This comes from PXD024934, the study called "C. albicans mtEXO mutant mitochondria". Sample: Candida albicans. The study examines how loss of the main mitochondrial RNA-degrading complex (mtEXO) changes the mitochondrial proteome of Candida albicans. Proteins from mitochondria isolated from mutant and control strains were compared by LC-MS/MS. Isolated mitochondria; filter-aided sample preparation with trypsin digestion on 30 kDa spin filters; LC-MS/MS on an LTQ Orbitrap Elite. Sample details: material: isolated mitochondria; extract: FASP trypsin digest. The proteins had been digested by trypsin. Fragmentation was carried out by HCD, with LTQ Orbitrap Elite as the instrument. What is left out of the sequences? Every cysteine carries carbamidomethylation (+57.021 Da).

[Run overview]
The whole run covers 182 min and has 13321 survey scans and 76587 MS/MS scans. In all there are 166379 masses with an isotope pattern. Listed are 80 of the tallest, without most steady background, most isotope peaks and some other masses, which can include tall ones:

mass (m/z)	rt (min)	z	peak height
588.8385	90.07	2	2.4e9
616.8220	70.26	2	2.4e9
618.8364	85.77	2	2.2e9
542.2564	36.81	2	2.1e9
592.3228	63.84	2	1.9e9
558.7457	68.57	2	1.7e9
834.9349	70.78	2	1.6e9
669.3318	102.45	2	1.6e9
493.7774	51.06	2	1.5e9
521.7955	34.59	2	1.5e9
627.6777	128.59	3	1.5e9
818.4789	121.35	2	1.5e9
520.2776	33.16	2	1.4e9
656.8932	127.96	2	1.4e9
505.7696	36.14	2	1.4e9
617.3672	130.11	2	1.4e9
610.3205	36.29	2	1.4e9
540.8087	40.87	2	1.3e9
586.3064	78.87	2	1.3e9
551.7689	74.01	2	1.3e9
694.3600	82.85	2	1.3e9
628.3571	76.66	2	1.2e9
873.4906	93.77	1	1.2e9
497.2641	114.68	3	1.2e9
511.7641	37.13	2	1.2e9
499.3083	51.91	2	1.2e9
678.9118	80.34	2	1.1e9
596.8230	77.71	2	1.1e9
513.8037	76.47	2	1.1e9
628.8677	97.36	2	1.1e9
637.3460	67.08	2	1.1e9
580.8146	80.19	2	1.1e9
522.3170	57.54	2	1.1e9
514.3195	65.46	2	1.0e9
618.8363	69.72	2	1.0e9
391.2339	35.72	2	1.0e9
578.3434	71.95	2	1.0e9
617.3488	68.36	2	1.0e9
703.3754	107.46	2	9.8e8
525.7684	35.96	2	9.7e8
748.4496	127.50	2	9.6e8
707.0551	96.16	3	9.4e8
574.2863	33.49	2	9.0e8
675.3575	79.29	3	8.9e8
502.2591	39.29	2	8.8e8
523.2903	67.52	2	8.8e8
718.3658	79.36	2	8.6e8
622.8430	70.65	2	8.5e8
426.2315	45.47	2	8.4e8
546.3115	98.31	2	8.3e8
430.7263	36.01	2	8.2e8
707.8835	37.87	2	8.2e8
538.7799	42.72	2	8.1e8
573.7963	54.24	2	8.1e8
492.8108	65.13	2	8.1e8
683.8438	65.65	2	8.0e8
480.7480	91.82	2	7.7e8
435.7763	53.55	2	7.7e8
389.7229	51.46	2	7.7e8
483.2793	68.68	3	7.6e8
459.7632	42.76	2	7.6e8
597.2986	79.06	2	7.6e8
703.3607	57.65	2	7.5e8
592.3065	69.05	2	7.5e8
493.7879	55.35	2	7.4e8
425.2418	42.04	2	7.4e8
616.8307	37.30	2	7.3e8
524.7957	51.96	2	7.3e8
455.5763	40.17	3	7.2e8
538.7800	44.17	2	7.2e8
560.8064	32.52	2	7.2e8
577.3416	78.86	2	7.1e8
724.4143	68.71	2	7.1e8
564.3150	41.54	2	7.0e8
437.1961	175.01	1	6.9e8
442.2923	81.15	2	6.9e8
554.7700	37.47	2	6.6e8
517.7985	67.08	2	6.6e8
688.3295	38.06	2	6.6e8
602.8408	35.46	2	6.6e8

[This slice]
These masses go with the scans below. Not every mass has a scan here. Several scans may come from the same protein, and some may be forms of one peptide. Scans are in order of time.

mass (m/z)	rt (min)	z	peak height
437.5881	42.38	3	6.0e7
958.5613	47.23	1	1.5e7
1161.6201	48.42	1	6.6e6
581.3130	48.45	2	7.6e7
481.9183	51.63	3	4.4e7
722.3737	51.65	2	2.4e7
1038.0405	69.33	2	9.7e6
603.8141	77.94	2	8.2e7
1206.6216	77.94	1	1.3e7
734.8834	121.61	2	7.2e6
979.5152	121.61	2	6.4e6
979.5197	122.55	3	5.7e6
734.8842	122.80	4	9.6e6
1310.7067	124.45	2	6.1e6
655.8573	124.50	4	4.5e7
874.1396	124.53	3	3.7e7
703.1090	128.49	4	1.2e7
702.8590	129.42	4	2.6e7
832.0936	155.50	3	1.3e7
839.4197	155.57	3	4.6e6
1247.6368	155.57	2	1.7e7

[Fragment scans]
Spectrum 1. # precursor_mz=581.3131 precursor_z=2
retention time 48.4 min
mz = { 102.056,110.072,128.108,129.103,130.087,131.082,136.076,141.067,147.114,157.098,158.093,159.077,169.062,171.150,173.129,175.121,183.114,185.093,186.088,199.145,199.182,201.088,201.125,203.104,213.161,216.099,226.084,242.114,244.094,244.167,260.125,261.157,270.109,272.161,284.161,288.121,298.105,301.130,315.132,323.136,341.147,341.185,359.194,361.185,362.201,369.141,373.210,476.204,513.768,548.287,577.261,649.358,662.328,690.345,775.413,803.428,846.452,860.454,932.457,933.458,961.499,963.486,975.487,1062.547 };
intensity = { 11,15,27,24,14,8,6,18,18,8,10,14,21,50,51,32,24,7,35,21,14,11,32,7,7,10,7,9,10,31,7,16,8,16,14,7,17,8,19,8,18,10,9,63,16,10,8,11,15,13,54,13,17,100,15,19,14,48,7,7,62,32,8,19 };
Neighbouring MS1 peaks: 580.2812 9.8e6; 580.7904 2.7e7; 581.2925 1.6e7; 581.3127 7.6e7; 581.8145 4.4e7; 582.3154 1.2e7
Peptide call: VTTGIITDGER
Certainty: 99%
Peak annotations: 690.35: y6; 361.19: y3; 961.50: y9; 577.26: y5; 173.13: a2; 860.45: y8; 201.13: b2; 175.12: y1; 183.11: b2-H2O; 1062.55: y10; 803.43: y7; 141.07: int TG-H2O; 272.16: int TGI; 159.08: int TG; 284.16: b3-H2O; 102.06: imm(E); 341.19: b4-H2O; 158.09: y1-NH3; 242.11: int TTG-H2O; 359.19: b4; 131.08: int TG-CO; 373.21: int TTGI; 185.09: int TT-H2O; 203.10: int TT; 260.13: int TTG
Probably co-isolated: ANEAINWTNK (2+, m/z 580.79): 147.11: y1; 186.09: b2; 261.16: y2; 315.13: b3; 548.29: y4; 662.33: y5; 775.41: y6; 846.45: y7

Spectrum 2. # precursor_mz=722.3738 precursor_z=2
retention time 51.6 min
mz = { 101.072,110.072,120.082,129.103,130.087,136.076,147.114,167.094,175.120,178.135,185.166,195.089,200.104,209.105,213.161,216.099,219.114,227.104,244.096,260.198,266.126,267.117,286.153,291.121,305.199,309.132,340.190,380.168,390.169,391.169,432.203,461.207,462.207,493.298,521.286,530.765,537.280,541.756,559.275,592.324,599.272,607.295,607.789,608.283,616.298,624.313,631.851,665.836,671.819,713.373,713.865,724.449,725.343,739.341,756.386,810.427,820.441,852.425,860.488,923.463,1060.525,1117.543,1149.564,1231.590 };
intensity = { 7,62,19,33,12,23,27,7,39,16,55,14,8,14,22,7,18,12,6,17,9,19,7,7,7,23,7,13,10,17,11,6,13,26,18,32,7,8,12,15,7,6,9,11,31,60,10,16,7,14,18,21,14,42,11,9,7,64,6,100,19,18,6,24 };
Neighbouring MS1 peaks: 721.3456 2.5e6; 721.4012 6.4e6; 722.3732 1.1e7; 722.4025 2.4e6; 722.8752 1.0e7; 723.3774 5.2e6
Peptide call: LVNGHALDSSFQR
Certainty: 99%
Peak annotations: 923.46: y8; 852.43: y7; 110.07: imm(H); 624.31: y5; 185.17: a2; 739.34: y6; 175.12: y1; 530.77: y9++; 616.30: y11++; 1231.59: y11; 309.13: int NGH; 213.16: b2; 1060.53: y9; 120.08: imm(F); 713.87: precursor-NH3++; 1117.54: y10; 521.29: b5; 665.84: y12++; 592.32: b6; 195.09: int GH; 713.37: precursor-H2O++; 209.11: int HA; 380.17: int NGHA; 559.28: y10++; 607.79: y11-NH3++; 266.13: int GHA; 101.07: imm(Q); 286.15: y2-NH3; 167.09: int GH-CO; 537.28: y4; 820.44: b8

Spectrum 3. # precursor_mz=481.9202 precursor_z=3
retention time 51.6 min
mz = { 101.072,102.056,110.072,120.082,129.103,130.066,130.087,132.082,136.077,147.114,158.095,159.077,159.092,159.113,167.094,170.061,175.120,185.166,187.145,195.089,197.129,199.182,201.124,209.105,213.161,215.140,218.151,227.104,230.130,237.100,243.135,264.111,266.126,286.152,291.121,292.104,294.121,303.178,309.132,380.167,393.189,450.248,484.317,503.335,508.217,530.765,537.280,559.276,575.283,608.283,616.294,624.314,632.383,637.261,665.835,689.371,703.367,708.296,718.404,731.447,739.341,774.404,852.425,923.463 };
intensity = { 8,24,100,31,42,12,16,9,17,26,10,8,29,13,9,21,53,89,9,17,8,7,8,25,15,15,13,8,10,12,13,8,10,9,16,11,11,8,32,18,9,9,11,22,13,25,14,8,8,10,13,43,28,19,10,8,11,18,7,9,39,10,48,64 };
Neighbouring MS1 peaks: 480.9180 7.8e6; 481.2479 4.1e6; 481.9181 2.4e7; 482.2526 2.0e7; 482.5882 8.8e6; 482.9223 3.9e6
Same neutral mass as scan 2, at another charge and at about the same time. Recurring here: that scan's y5, y6, y7, y8, y9++, y10++, y11++ and y12++.
Peptide call: LVNGHALDSSFQR
Certainty: 99%
Peak annotations: 110.07: imm(H); 185.17: a2; 923.46: y8; 175.12: y1; 852.43: y7; 624.31: y5; 739.34: y6; 309.13: int NGH; 120.08: imm(F); 209.11: int HA; 530.77: y9++; 380.17: int NGHA; 195.09: int GH; 213.16: b2; 537.28: y4; 616.29: y11++; 266.13: int GHA; 158.10: y1-NH3; 665.84: y12++; 167.09: int GH-CO; 450.25: y3; 286.15: y2-NH3; 101.07: imm(Q); 303.18: y2; 559.28: y10++

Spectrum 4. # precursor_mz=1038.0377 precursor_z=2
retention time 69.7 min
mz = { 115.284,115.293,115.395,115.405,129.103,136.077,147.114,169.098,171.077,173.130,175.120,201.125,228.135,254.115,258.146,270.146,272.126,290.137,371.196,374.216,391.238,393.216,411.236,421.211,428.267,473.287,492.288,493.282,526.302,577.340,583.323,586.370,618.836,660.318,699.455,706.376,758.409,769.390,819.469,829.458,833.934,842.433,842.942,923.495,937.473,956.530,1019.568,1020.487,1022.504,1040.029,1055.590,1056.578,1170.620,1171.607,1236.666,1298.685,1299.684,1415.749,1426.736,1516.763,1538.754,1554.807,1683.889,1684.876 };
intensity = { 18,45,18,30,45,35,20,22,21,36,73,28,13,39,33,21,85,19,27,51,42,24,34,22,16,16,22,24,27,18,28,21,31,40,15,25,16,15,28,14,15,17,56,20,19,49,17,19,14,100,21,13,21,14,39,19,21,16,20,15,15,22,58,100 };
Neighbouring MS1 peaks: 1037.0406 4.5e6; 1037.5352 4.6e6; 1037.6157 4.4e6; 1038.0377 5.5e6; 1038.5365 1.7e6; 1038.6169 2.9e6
Peptide call: SIGYVQQQDVHLETTTVR with an M+1 precursor
Certainty: 99%
Peak annotations: 175.12: y1; 956.53: y8; 173.13: a2; 136.08: imm(Y); 258.15: b3; 819.47: y7; 201.13: b2; 706.38: y6; 393.22: a4; 421.21: b4; 1554.81: y13; 1170.62: y10; 1299.68: y11 13C; 1055.59: y9; 1426.74: y12; 1298.69: y11; 937.47: y16++; 577.34: y5; 769.39: y13-NH3++

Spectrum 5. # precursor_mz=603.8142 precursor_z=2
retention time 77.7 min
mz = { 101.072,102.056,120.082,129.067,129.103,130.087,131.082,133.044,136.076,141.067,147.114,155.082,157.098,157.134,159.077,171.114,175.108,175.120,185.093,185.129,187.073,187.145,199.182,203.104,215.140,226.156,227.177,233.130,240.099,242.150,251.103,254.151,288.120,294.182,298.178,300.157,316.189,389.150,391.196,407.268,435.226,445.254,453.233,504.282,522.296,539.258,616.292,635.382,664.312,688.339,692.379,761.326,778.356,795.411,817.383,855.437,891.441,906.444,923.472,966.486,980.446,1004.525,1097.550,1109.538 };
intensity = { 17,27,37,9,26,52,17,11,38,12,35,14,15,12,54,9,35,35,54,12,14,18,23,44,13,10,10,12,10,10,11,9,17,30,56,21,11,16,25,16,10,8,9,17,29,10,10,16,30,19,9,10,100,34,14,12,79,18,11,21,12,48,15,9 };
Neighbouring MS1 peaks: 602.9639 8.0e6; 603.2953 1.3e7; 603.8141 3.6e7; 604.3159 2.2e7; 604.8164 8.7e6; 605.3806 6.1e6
Peptide call: TTLLNCLSER
Certainty: 99%
Peak annotations: 778.36: y6; 891.44: y7; 298.18: b3-H2O; 185.09: b2-H2O; 1004.53: y8; 203.10: b2; 175.11: a2; 175.12: y1; 664.31: y5; 102.06: imm(E); 391.20: y3; 504.28: y4; 316.19: b3; 133.04: imm(C(cam)); 761.33: y6-NH3
Probably co-isolated: LADYIPGPYENEQAAR (3+, m/z 602.96): 185.13: b2; 300.16: b3; 445.25: y4; 688.34: y6; 817.38: y7; 980.45: y8

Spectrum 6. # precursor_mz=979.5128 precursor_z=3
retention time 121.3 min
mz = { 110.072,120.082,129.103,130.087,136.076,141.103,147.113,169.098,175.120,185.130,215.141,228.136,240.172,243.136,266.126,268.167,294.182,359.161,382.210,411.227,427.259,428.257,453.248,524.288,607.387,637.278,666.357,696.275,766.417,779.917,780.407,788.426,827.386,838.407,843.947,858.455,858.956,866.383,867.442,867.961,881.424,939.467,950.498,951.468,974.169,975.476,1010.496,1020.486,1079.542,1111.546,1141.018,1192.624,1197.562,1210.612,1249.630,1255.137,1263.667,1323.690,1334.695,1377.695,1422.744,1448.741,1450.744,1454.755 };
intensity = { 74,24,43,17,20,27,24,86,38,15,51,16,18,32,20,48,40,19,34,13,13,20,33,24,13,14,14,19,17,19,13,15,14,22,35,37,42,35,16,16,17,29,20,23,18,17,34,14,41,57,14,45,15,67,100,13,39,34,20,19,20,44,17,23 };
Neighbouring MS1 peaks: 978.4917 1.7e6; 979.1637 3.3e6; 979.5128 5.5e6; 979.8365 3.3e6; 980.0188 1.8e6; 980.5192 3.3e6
Peptide call: KLADHGQAILCTIHQPSALIMAEFDR with an M+1 precursor
Certainty: 60%
Peak annotations: 1249.63: y11; 110.07: imm(H); 175.12: y1; 843.95: b15++; 1323.69: b24++; 120.08: imm(F); 428.26: b4; 779.92: b14++; 1377.70: y12; 881.42: y7; 411.23: b4-NH3

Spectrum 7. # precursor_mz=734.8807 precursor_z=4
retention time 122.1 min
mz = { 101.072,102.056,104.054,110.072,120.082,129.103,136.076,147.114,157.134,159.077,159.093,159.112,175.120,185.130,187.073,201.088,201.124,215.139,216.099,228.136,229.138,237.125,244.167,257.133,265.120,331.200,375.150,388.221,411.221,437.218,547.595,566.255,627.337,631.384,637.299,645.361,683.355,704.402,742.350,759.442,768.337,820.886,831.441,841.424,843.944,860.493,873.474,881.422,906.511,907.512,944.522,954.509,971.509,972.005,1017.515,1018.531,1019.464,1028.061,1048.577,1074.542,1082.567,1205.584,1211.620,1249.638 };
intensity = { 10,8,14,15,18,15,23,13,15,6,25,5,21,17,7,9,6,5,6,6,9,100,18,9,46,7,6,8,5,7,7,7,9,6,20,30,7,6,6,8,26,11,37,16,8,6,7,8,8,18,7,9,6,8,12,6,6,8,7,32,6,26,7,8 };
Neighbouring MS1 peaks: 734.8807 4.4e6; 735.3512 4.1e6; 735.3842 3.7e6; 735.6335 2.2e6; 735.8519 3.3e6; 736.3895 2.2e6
Peptide call: KLADHGQAILCTIHQPSALIMAEFDR with an M+1 precursor
Certainty: 90%
Peak annotations: 768.34: y6; 175.12: y1; 637.30: y5; 120.08: imm(F); 110.07: imm(H); 104.05: imm(M); 101.07: imm(Q); 102.06: imm(E); 972.01: b18++ 13C; 881.42: y7; 843.94: b15++; 1249.64: y11; 1028.06: b19++; 566.26: y4; 437.22: y3; 971.51: b18++; 411.22: b8++

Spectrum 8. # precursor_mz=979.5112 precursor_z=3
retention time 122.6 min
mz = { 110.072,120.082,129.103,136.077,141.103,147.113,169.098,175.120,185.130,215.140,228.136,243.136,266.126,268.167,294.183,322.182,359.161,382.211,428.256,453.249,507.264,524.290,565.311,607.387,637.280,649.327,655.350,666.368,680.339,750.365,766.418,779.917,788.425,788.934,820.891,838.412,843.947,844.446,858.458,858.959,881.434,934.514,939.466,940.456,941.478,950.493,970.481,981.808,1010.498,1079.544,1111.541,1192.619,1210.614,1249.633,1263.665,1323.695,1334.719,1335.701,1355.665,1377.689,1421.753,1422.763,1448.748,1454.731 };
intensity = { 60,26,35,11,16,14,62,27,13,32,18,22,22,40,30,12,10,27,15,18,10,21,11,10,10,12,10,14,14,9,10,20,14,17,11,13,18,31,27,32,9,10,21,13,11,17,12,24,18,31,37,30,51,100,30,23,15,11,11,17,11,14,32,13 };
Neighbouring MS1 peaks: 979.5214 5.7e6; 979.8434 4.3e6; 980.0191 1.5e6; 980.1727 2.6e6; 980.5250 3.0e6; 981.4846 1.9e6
Peptide call: KLADHGQAILCTIHQPSALIMAEFDR with an M+1 precursor
Certainty: 90%
Peak annotations: 1249.63: y11; 110.07: imm(H); 844.45: b15++ 13C; 175.12: y1; 120.08: imm(F); 1323.70: b24++; 779.92: b14++; 843.95: b15++; 1377.69: y12; 428.26: b4; 1422.76: b13 13C; 680.34: y12-H2O++; 565.31: b5; 1421.75: b13; 934.51: b9; 881.43: y7

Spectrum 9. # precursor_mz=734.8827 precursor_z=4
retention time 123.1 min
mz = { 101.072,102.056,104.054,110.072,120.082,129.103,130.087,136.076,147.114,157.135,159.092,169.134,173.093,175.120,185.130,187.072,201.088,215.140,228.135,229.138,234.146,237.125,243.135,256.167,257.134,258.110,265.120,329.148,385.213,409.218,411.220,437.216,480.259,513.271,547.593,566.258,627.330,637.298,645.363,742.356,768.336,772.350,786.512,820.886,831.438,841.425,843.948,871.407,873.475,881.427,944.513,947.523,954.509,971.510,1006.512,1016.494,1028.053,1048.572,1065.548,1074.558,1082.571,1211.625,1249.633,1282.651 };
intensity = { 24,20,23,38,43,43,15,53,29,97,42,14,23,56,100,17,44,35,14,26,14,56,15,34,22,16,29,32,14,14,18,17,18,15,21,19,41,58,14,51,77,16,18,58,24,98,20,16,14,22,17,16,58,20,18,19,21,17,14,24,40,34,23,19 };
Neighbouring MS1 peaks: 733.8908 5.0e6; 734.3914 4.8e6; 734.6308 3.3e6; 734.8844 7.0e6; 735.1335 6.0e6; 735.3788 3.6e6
Peptide call: KLADHGQAILCTIHQPSALIMAEFDR with an M+1 precursor
Certainty: 90%
Peak annotations: 768.34: y6; 637.30: y5; 175.12: y1; 120.08: imm(F); 110.07: imm(H); 101.07: imm(Q); 1249.63: y11; 104.05: imm(M); 881.43: y7; 1028.05: b19++; 843.95: b15++; 102.06: imm(E); 971.51: b18++; 566.26: y4; 480.26: int TIHQ; 411.22: b8++; 437.22: y3; 1065.55: y9

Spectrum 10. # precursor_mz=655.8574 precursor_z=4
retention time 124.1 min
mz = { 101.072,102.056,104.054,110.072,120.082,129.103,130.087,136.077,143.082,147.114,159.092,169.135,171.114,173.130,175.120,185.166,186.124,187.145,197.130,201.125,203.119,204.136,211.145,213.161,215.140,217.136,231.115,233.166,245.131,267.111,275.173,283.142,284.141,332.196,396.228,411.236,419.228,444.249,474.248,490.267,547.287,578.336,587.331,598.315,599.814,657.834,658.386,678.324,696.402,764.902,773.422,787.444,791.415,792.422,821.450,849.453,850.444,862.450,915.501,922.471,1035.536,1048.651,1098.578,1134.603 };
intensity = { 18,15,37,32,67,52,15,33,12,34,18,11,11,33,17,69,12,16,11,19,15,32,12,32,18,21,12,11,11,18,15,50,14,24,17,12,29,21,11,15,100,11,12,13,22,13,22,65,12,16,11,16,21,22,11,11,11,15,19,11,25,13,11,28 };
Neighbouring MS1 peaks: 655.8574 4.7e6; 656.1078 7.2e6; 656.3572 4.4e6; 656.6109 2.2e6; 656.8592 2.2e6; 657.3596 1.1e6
Peptide call: VILDHVDGWVKPGQITALMGASGAGK
Certainty: 99%
Peak annotations: 547.29: y7; 185.17: a2; 678.32: y8; 129.10: y1-H2O; 283.14: int PGQ; 104.05: imm(M); 147.11: y1; 213.16: b2; 204.14: y2; 110.07: imm(H); 419.23: y5; 1134.60: b10; 1035.54: b9; 332.20: y4; 792.42: b7; 791.42: y9; 915.50: b17++; 101.07: imm(Q); 159.09: imm(W); 215.14: int IT; 396.23: int PGQI; 187.15: int IT-CO; 275.17: y3; 130.09: y1-NH3; 490.27: y6; 862.45: y10; 186.12: y2-H2O; 411.24: int KPGQ; 849.45: b8; 578.34: b5; 197.13: int IT-H2O

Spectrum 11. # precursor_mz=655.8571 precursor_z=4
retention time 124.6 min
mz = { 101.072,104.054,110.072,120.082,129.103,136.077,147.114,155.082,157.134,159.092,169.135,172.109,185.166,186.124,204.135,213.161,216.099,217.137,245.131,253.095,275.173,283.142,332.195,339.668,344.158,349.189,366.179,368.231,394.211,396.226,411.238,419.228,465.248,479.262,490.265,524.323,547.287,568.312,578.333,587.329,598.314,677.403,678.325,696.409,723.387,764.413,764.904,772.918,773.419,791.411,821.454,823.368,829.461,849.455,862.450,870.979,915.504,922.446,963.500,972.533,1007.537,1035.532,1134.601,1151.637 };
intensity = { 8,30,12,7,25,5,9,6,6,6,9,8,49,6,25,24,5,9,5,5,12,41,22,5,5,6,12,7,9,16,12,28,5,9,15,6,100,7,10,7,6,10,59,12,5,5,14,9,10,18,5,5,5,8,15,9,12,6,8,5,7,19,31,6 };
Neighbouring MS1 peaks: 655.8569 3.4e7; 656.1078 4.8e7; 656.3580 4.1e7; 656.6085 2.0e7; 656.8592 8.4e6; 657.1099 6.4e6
The same precursor as scan 10. The peaks in common include that scan's y3, y4, y5, y6, y7, y8, y9 and y10.
Peptide call: VILDHVDGWVKPGQITALMGASGAGK
Certainty: 99%
Peak annotations: 547.29: y7; 678.33: y8; 185.17: a2; 283.14: int PGQ; 1134.60: b10; 104.05: imm(M); 419.23: y5; 204.14: y2; 129.10: y1-H2O; 213.16: b2; 332.20: y4; 1035.53: b9; 791.41: y9; 396.23: int PGQI; 862.45: y10; 490.27: y6; 411.24: int KPGQ; 915.50: b17++; 275.17: y3; 110.07: imm(H); 366.18: int LDH; 578.33: b5; 773.42: b14++ 13C; 677.40: b6; 217.14: int LM-CO; 479.26: int ILDH; 870.98: b16-H2O++; 772.92: b14++; 147.11: y1; 101.07: imm(Q); 849.46: b8; 963.50: y11; 1007.54: a9; 568.31: int PGQITA; 159.09: imm(W); 186.12: y2-H2O; 155.08: int PG; 245.13: int LM; 339.67: y8++; 764.41: b14-NH3++; 253.10: int DH; 829.46: b15++; 465.25: int LDHV; 216.10: int GAS; 821.45: a8

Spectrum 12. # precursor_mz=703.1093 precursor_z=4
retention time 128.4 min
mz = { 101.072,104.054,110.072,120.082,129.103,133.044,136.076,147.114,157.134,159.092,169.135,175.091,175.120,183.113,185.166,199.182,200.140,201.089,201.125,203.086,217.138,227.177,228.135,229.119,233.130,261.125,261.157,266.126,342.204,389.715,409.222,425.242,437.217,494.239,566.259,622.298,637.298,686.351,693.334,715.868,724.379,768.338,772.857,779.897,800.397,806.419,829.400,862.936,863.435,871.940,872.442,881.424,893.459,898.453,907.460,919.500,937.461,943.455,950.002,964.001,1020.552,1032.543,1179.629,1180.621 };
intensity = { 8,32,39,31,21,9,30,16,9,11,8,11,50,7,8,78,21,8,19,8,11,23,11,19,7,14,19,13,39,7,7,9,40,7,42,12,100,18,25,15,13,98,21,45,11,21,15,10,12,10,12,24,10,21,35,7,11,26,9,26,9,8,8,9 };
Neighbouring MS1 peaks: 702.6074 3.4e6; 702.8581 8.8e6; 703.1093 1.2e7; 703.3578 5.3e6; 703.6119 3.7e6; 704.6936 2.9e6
Peptide call: LADHGQAILCTIHQPSALIMAEFDR with an M+2 precursor
Certainty: 99%
Peak annotations: 637.30: y5; 768.34: y6; 199.18: int IL-CO; 175.12: y1; 779.90: b14++; 566.26: y4; 437.22: b4; 110.07: imm(H); 907.46: b17++; 104.05: imm(M); 120.08: imm(F); 964.00: b18++; 693.33: b7; 881.42: y7; 227.18: int IL; 898.45: b17-H2O++; 806.42: b8; 715.87: b13++; 266.13: int HQ; 724.38: b20+++; 863.44: b16-NH3++; 622.30: b6; 872.44: b16++ 13C; 175.09: int MA-CO; 862.94: b16-H2O++; 871.94: b16++; 133.04: imm(C(cam)); 1020.55: b19++; 157.13: a2; 101.07: imm(Q); 203.09: int MA; 201.09: int AE; 919.50: b9; 409.22: a4; 494.24: b5

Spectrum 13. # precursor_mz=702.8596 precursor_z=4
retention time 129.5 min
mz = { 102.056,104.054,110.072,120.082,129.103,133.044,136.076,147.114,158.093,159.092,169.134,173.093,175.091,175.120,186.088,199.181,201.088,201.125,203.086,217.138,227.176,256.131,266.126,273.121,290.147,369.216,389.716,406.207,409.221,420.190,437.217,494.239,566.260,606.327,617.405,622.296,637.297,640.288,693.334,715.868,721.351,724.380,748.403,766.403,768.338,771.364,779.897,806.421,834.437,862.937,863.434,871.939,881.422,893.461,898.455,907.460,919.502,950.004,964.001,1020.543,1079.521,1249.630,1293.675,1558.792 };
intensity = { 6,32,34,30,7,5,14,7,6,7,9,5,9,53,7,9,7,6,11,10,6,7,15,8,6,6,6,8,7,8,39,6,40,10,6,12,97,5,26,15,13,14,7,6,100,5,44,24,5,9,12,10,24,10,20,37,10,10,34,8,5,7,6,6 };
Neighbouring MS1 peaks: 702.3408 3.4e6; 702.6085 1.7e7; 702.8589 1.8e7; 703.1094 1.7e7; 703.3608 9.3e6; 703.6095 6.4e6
Peptide call: LADHGQAILCTIHQPSALIMAEFDR with an M+1 precursor
Certainty: 99%
Peak annotations: 768.34: y6; 637.30: y5; 175.12: y1; 779.90: b14++; 566.26: y4; 437.22: b4; 907.46: b17++; 110.07: imm(H); 964.00: b18++; 104.05: imm(M); 120.08: imm(F); 693.33: b7; 806.42: b8; 881.42: y7; 898.46: b17-H2O++; 715.87: b13++; 266.13: int HQ; 724.38: b20+++; 622.30: b6; 863.43: b16-NH3++; 203.09: int MA; 871.94: b16++; 919.50: b9; 862.94: b16-H2O++; 175.09: int MA-CO; 199.18: int IL-CO; 1020.54: b19++; 420.19: y3-NH3; 273.12: y2-NH3; 409.22: a4; 201.09: int AE; 1249.63: y11; 256.13: int PSA; 186.09: int GQ; 102.06: imm(E); 158.09: y1-NH3; 290.15: y2; 494.24: b5; 1293.68: b12; 369.22: int PSAL; 227.18: int IL; 1558.79: b14; 133.04: imm(C(cam)); 173.09: int AE-CO

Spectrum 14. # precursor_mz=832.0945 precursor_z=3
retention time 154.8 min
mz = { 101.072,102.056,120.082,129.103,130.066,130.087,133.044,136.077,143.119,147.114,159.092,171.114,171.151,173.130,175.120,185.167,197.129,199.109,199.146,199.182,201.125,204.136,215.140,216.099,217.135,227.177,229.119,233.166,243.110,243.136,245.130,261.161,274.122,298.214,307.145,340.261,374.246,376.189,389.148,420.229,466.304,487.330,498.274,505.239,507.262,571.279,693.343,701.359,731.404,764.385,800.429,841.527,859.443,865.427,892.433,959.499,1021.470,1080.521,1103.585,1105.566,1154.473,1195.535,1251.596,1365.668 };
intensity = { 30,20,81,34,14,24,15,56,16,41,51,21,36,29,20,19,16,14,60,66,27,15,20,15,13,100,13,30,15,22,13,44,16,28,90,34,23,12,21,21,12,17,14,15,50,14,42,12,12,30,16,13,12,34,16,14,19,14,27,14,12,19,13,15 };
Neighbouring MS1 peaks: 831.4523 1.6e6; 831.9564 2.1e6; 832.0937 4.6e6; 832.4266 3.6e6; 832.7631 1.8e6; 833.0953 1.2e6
Peptide call: LLLFLDEPTSGLDSQTAWSICK
Certainty: 99%
Peak annotations: 227.18: b2; 307.15: y2; 120.08: imm(F); 199.18: a2; 159.09: imm(W); 507.26: y4; 261.16: int LF; 693.34: y5; 147.11: y1; 129.10: y1-H2O; 340.26: b3; 865.43: y7; 233.17: int LF-CO; 764.39: y6; 101.07: imm(Q); 173.13: int SI-CO; 201.13: int SI; 130.09: y1-NH3; 374.25: int LLF; 171.11: int GL; 420.23: y3; 102.06: imm(E); 487.33: b4; 143.12: int GL-CO; 274.12: int WS; 133.04: imm(C(cam)); 216.10: int SQ; 199.11: int PT; 1080.52: y9; 571.28: int PTSGLD; 229.12: int LD; 245.13: y4-H2O++; 376.19: int FLD

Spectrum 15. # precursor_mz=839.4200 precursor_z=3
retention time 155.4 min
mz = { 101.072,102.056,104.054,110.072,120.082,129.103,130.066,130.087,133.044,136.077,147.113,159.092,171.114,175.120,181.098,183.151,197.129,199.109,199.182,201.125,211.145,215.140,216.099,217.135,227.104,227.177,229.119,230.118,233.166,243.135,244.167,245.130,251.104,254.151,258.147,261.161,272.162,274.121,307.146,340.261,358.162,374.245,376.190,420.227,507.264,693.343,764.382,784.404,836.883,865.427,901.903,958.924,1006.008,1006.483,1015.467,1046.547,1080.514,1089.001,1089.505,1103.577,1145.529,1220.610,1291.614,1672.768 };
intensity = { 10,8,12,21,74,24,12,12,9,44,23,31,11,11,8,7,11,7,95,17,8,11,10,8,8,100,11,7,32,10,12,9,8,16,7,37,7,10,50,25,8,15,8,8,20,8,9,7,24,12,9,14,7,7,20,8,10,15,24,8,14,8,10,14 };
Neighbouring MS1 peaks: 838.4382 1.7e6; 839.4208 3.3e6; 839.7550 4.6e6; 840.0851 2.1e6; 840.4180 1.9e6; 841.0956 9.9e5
Against scan 14, this peptide measures about 21.98 Da heavier. The peaks in common include that scan's y1, y2, y3, y4, y5, y6, y7 and y9.
Peptide call: LLLFLDEPTSGLDSQTAWSICK with a sodium ion in place of a proton (+21.982 Da); the site is not settled
Certainty: 90%
Peak annotations: 227.18: b2; 199.18: a2; 120.08: imm(F); 307.15: y2; 261.16: int LF; 233.17: int LF-CO; 159.09: imm(W); 340.26: b3; 1089.51: y19++ 13C; 129.10: y1-H2O; 836.88: y15++; 147.11: y1; 507.26: y4; 1015.47: y18++; 201.13: int SI; 1089.00: y19++; 374.25: int LLF; 958.92: y17++; 1672.77: y15; 130.09: y1-NH3; 865.43: y7; 171.11: int GL; 229.12: int LD; 216.10: int SQ; 1080.51: y9; 101.07: imm(Q); 274.12: int WS; 133.04: imm(C(cam)); 764.38: y6; 245.13: y4-H2O++; 227.10: int EP; 693.34: y5; 102.06: imm(E); 181.10: int PT-H2O; 358.16: int LDE; 420.23: y3; 376.19: int FLD; 258.15: int SGL; 199.11: int PT

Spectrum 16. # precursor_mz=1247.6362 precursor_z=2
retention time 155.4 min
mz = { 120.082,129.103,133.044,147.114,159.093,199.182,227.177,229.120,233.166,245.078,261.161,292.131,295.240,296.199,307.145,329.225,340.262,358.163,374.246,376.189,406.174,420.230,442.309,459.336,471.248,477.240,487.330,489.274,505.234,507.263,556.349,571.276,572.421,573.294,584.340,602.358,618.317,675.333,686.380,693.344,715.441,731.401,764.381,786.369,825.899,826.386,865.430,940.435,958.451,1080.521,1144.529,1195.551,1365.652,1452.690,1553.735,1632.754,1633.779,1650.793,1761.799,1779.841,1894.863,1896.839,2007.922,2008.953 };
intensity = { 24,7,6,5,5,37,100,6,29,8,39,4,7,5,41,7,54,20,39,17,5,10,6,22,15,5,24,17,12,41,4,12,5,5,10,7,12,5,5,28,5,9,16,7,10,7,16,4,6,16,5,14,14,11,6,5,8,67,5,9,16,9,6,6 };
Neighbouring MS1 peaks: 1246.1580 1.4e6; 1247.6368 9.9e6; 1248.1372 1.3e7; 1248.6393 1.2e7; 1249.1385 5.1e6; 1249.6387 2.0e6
Same neutral mass as scan 14, at another charge. Shared peaks include scan 14's y1, y2, y3, y4, y5, y6, y7 and y9.
Peptide call: LLLFLDEPTSGLDSQTAWSICK
Certainty: 99%
Peak annotations: 227.18: b2; 1650.79: y15; 340.26: b3; 307.15: y2; 507.26: y4; 261.16: int LF; 374.25: int LLF; 199.18: a2; 233.17: int LF-CO; 693.34: y5; 487.33: b4; 120.08: imm(F); 459.34: a4; 358.16: int LDE; 489.27: int LFLD; 376.19: int FLD; 1080.52: y9; 764.38: y6; 1894.86: y17; 865.43: y7; 1365.65: y12; 1195.55: y10; 505.23: int FLDE; 571.28: int PTSGLD; 1452.69: y13; 825.90: y15++; 420.23: y3; 1779.84: y16; 245.08: int DE; 129.10: y1-H2O; 229.12: int LD; 133.04: imm(C(cam)); 1553.74: y14; 147.11: y1; 715.44: b6; 159.09: imm(W); 675.33: y5-H2O

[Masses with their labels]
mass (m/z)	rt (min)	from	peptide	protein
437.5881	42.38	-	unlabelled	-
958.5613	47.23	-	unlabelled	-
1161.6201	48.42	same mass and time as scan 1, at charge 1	VTTGIITDGER	CDR1 (or a close relative)
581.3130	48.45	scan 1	VTTGIITDGER	CDR1 (or a close relative)
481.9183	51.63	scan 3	LVNGHALDSSFQR	CDR1 (or a close relative)
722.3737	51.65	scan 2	LVNGHALDSSFQR	CDR1 (or a close relative)
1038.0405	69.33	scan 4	SIGYVQQQDVHLETTTVR with an M+1 precursor	CDR1 (or a close relative)
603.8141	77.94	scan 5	TTLLNCLSER	CDR1 (or a close relative)
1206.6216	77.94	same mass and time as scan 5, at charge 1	TTLLNCLSER	CDR1 (or a close relative)
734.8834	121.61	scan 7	KLADHGQAILCTIHQPSALIMAEFDR with an M+1 precursor	CDR1
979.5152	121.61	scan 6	KLADHGQAILCTIHQPSALIMAEFDR with an M+1 precursor (uncertain)	CDR1, if the peptide is right
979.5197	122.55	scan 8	KLADHGQAILCTIHQPSALIMAEFDR with an M+1 precursor	CDR1
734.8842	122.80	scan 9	KLADHGQAILCTIHQPSALIMAEFDR with an M+1 precursor	CDR1
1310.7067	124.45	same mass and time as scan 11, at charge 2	VILDHVDGWVKPGQITALMGASGAGK	CDR1 (or a close relative)
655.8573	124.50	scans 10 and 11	VILDHVDGWVKPGQITALMGASGAGK	CDR1 (or a close relative)
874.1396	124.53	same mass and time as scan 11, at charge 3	VILDHVDGWVKPGQITALMGASGAGK	CDR1 (or a close relative)
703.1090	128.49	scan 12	LADHGQAILCTIHQPSALIMAEFDR with an M+2 precursor	CDR1
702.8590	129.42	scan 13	LADHGQAILCTIHQPSALIMAEFDR with an M+1 precursor	CDR1
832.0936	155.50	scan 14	LLLFLDEPTSGLDSQTAWSICK	CDR1 (or a close relative)
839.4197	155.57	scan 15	LLLFLDEPTSGLDSQTAWSICK, carrying a sodium ion in place of a proton (+21.982 Da) at an undetermined site	CDR1 (or a close relative)
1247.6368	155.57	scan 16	LLLFLDEPTSGLDSQTAWSICK	CDR1 (or a close relative)

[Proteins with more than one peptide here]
- Scans 1, 2, 3, 4, 5, 7, 8, 9, 10, 11, 12, 13, 14, 15 and 16: 8 peptides of Pleiotropic ABC efflux transporter of multiple drugs CDR1 (CDR1, Q5ANA3). These scans cover residues 876-953, 1021-1042 and 1046-1071 of its 1501 residues. 6 of the peptides could also come from a close relative. Scan 6 may belong here too.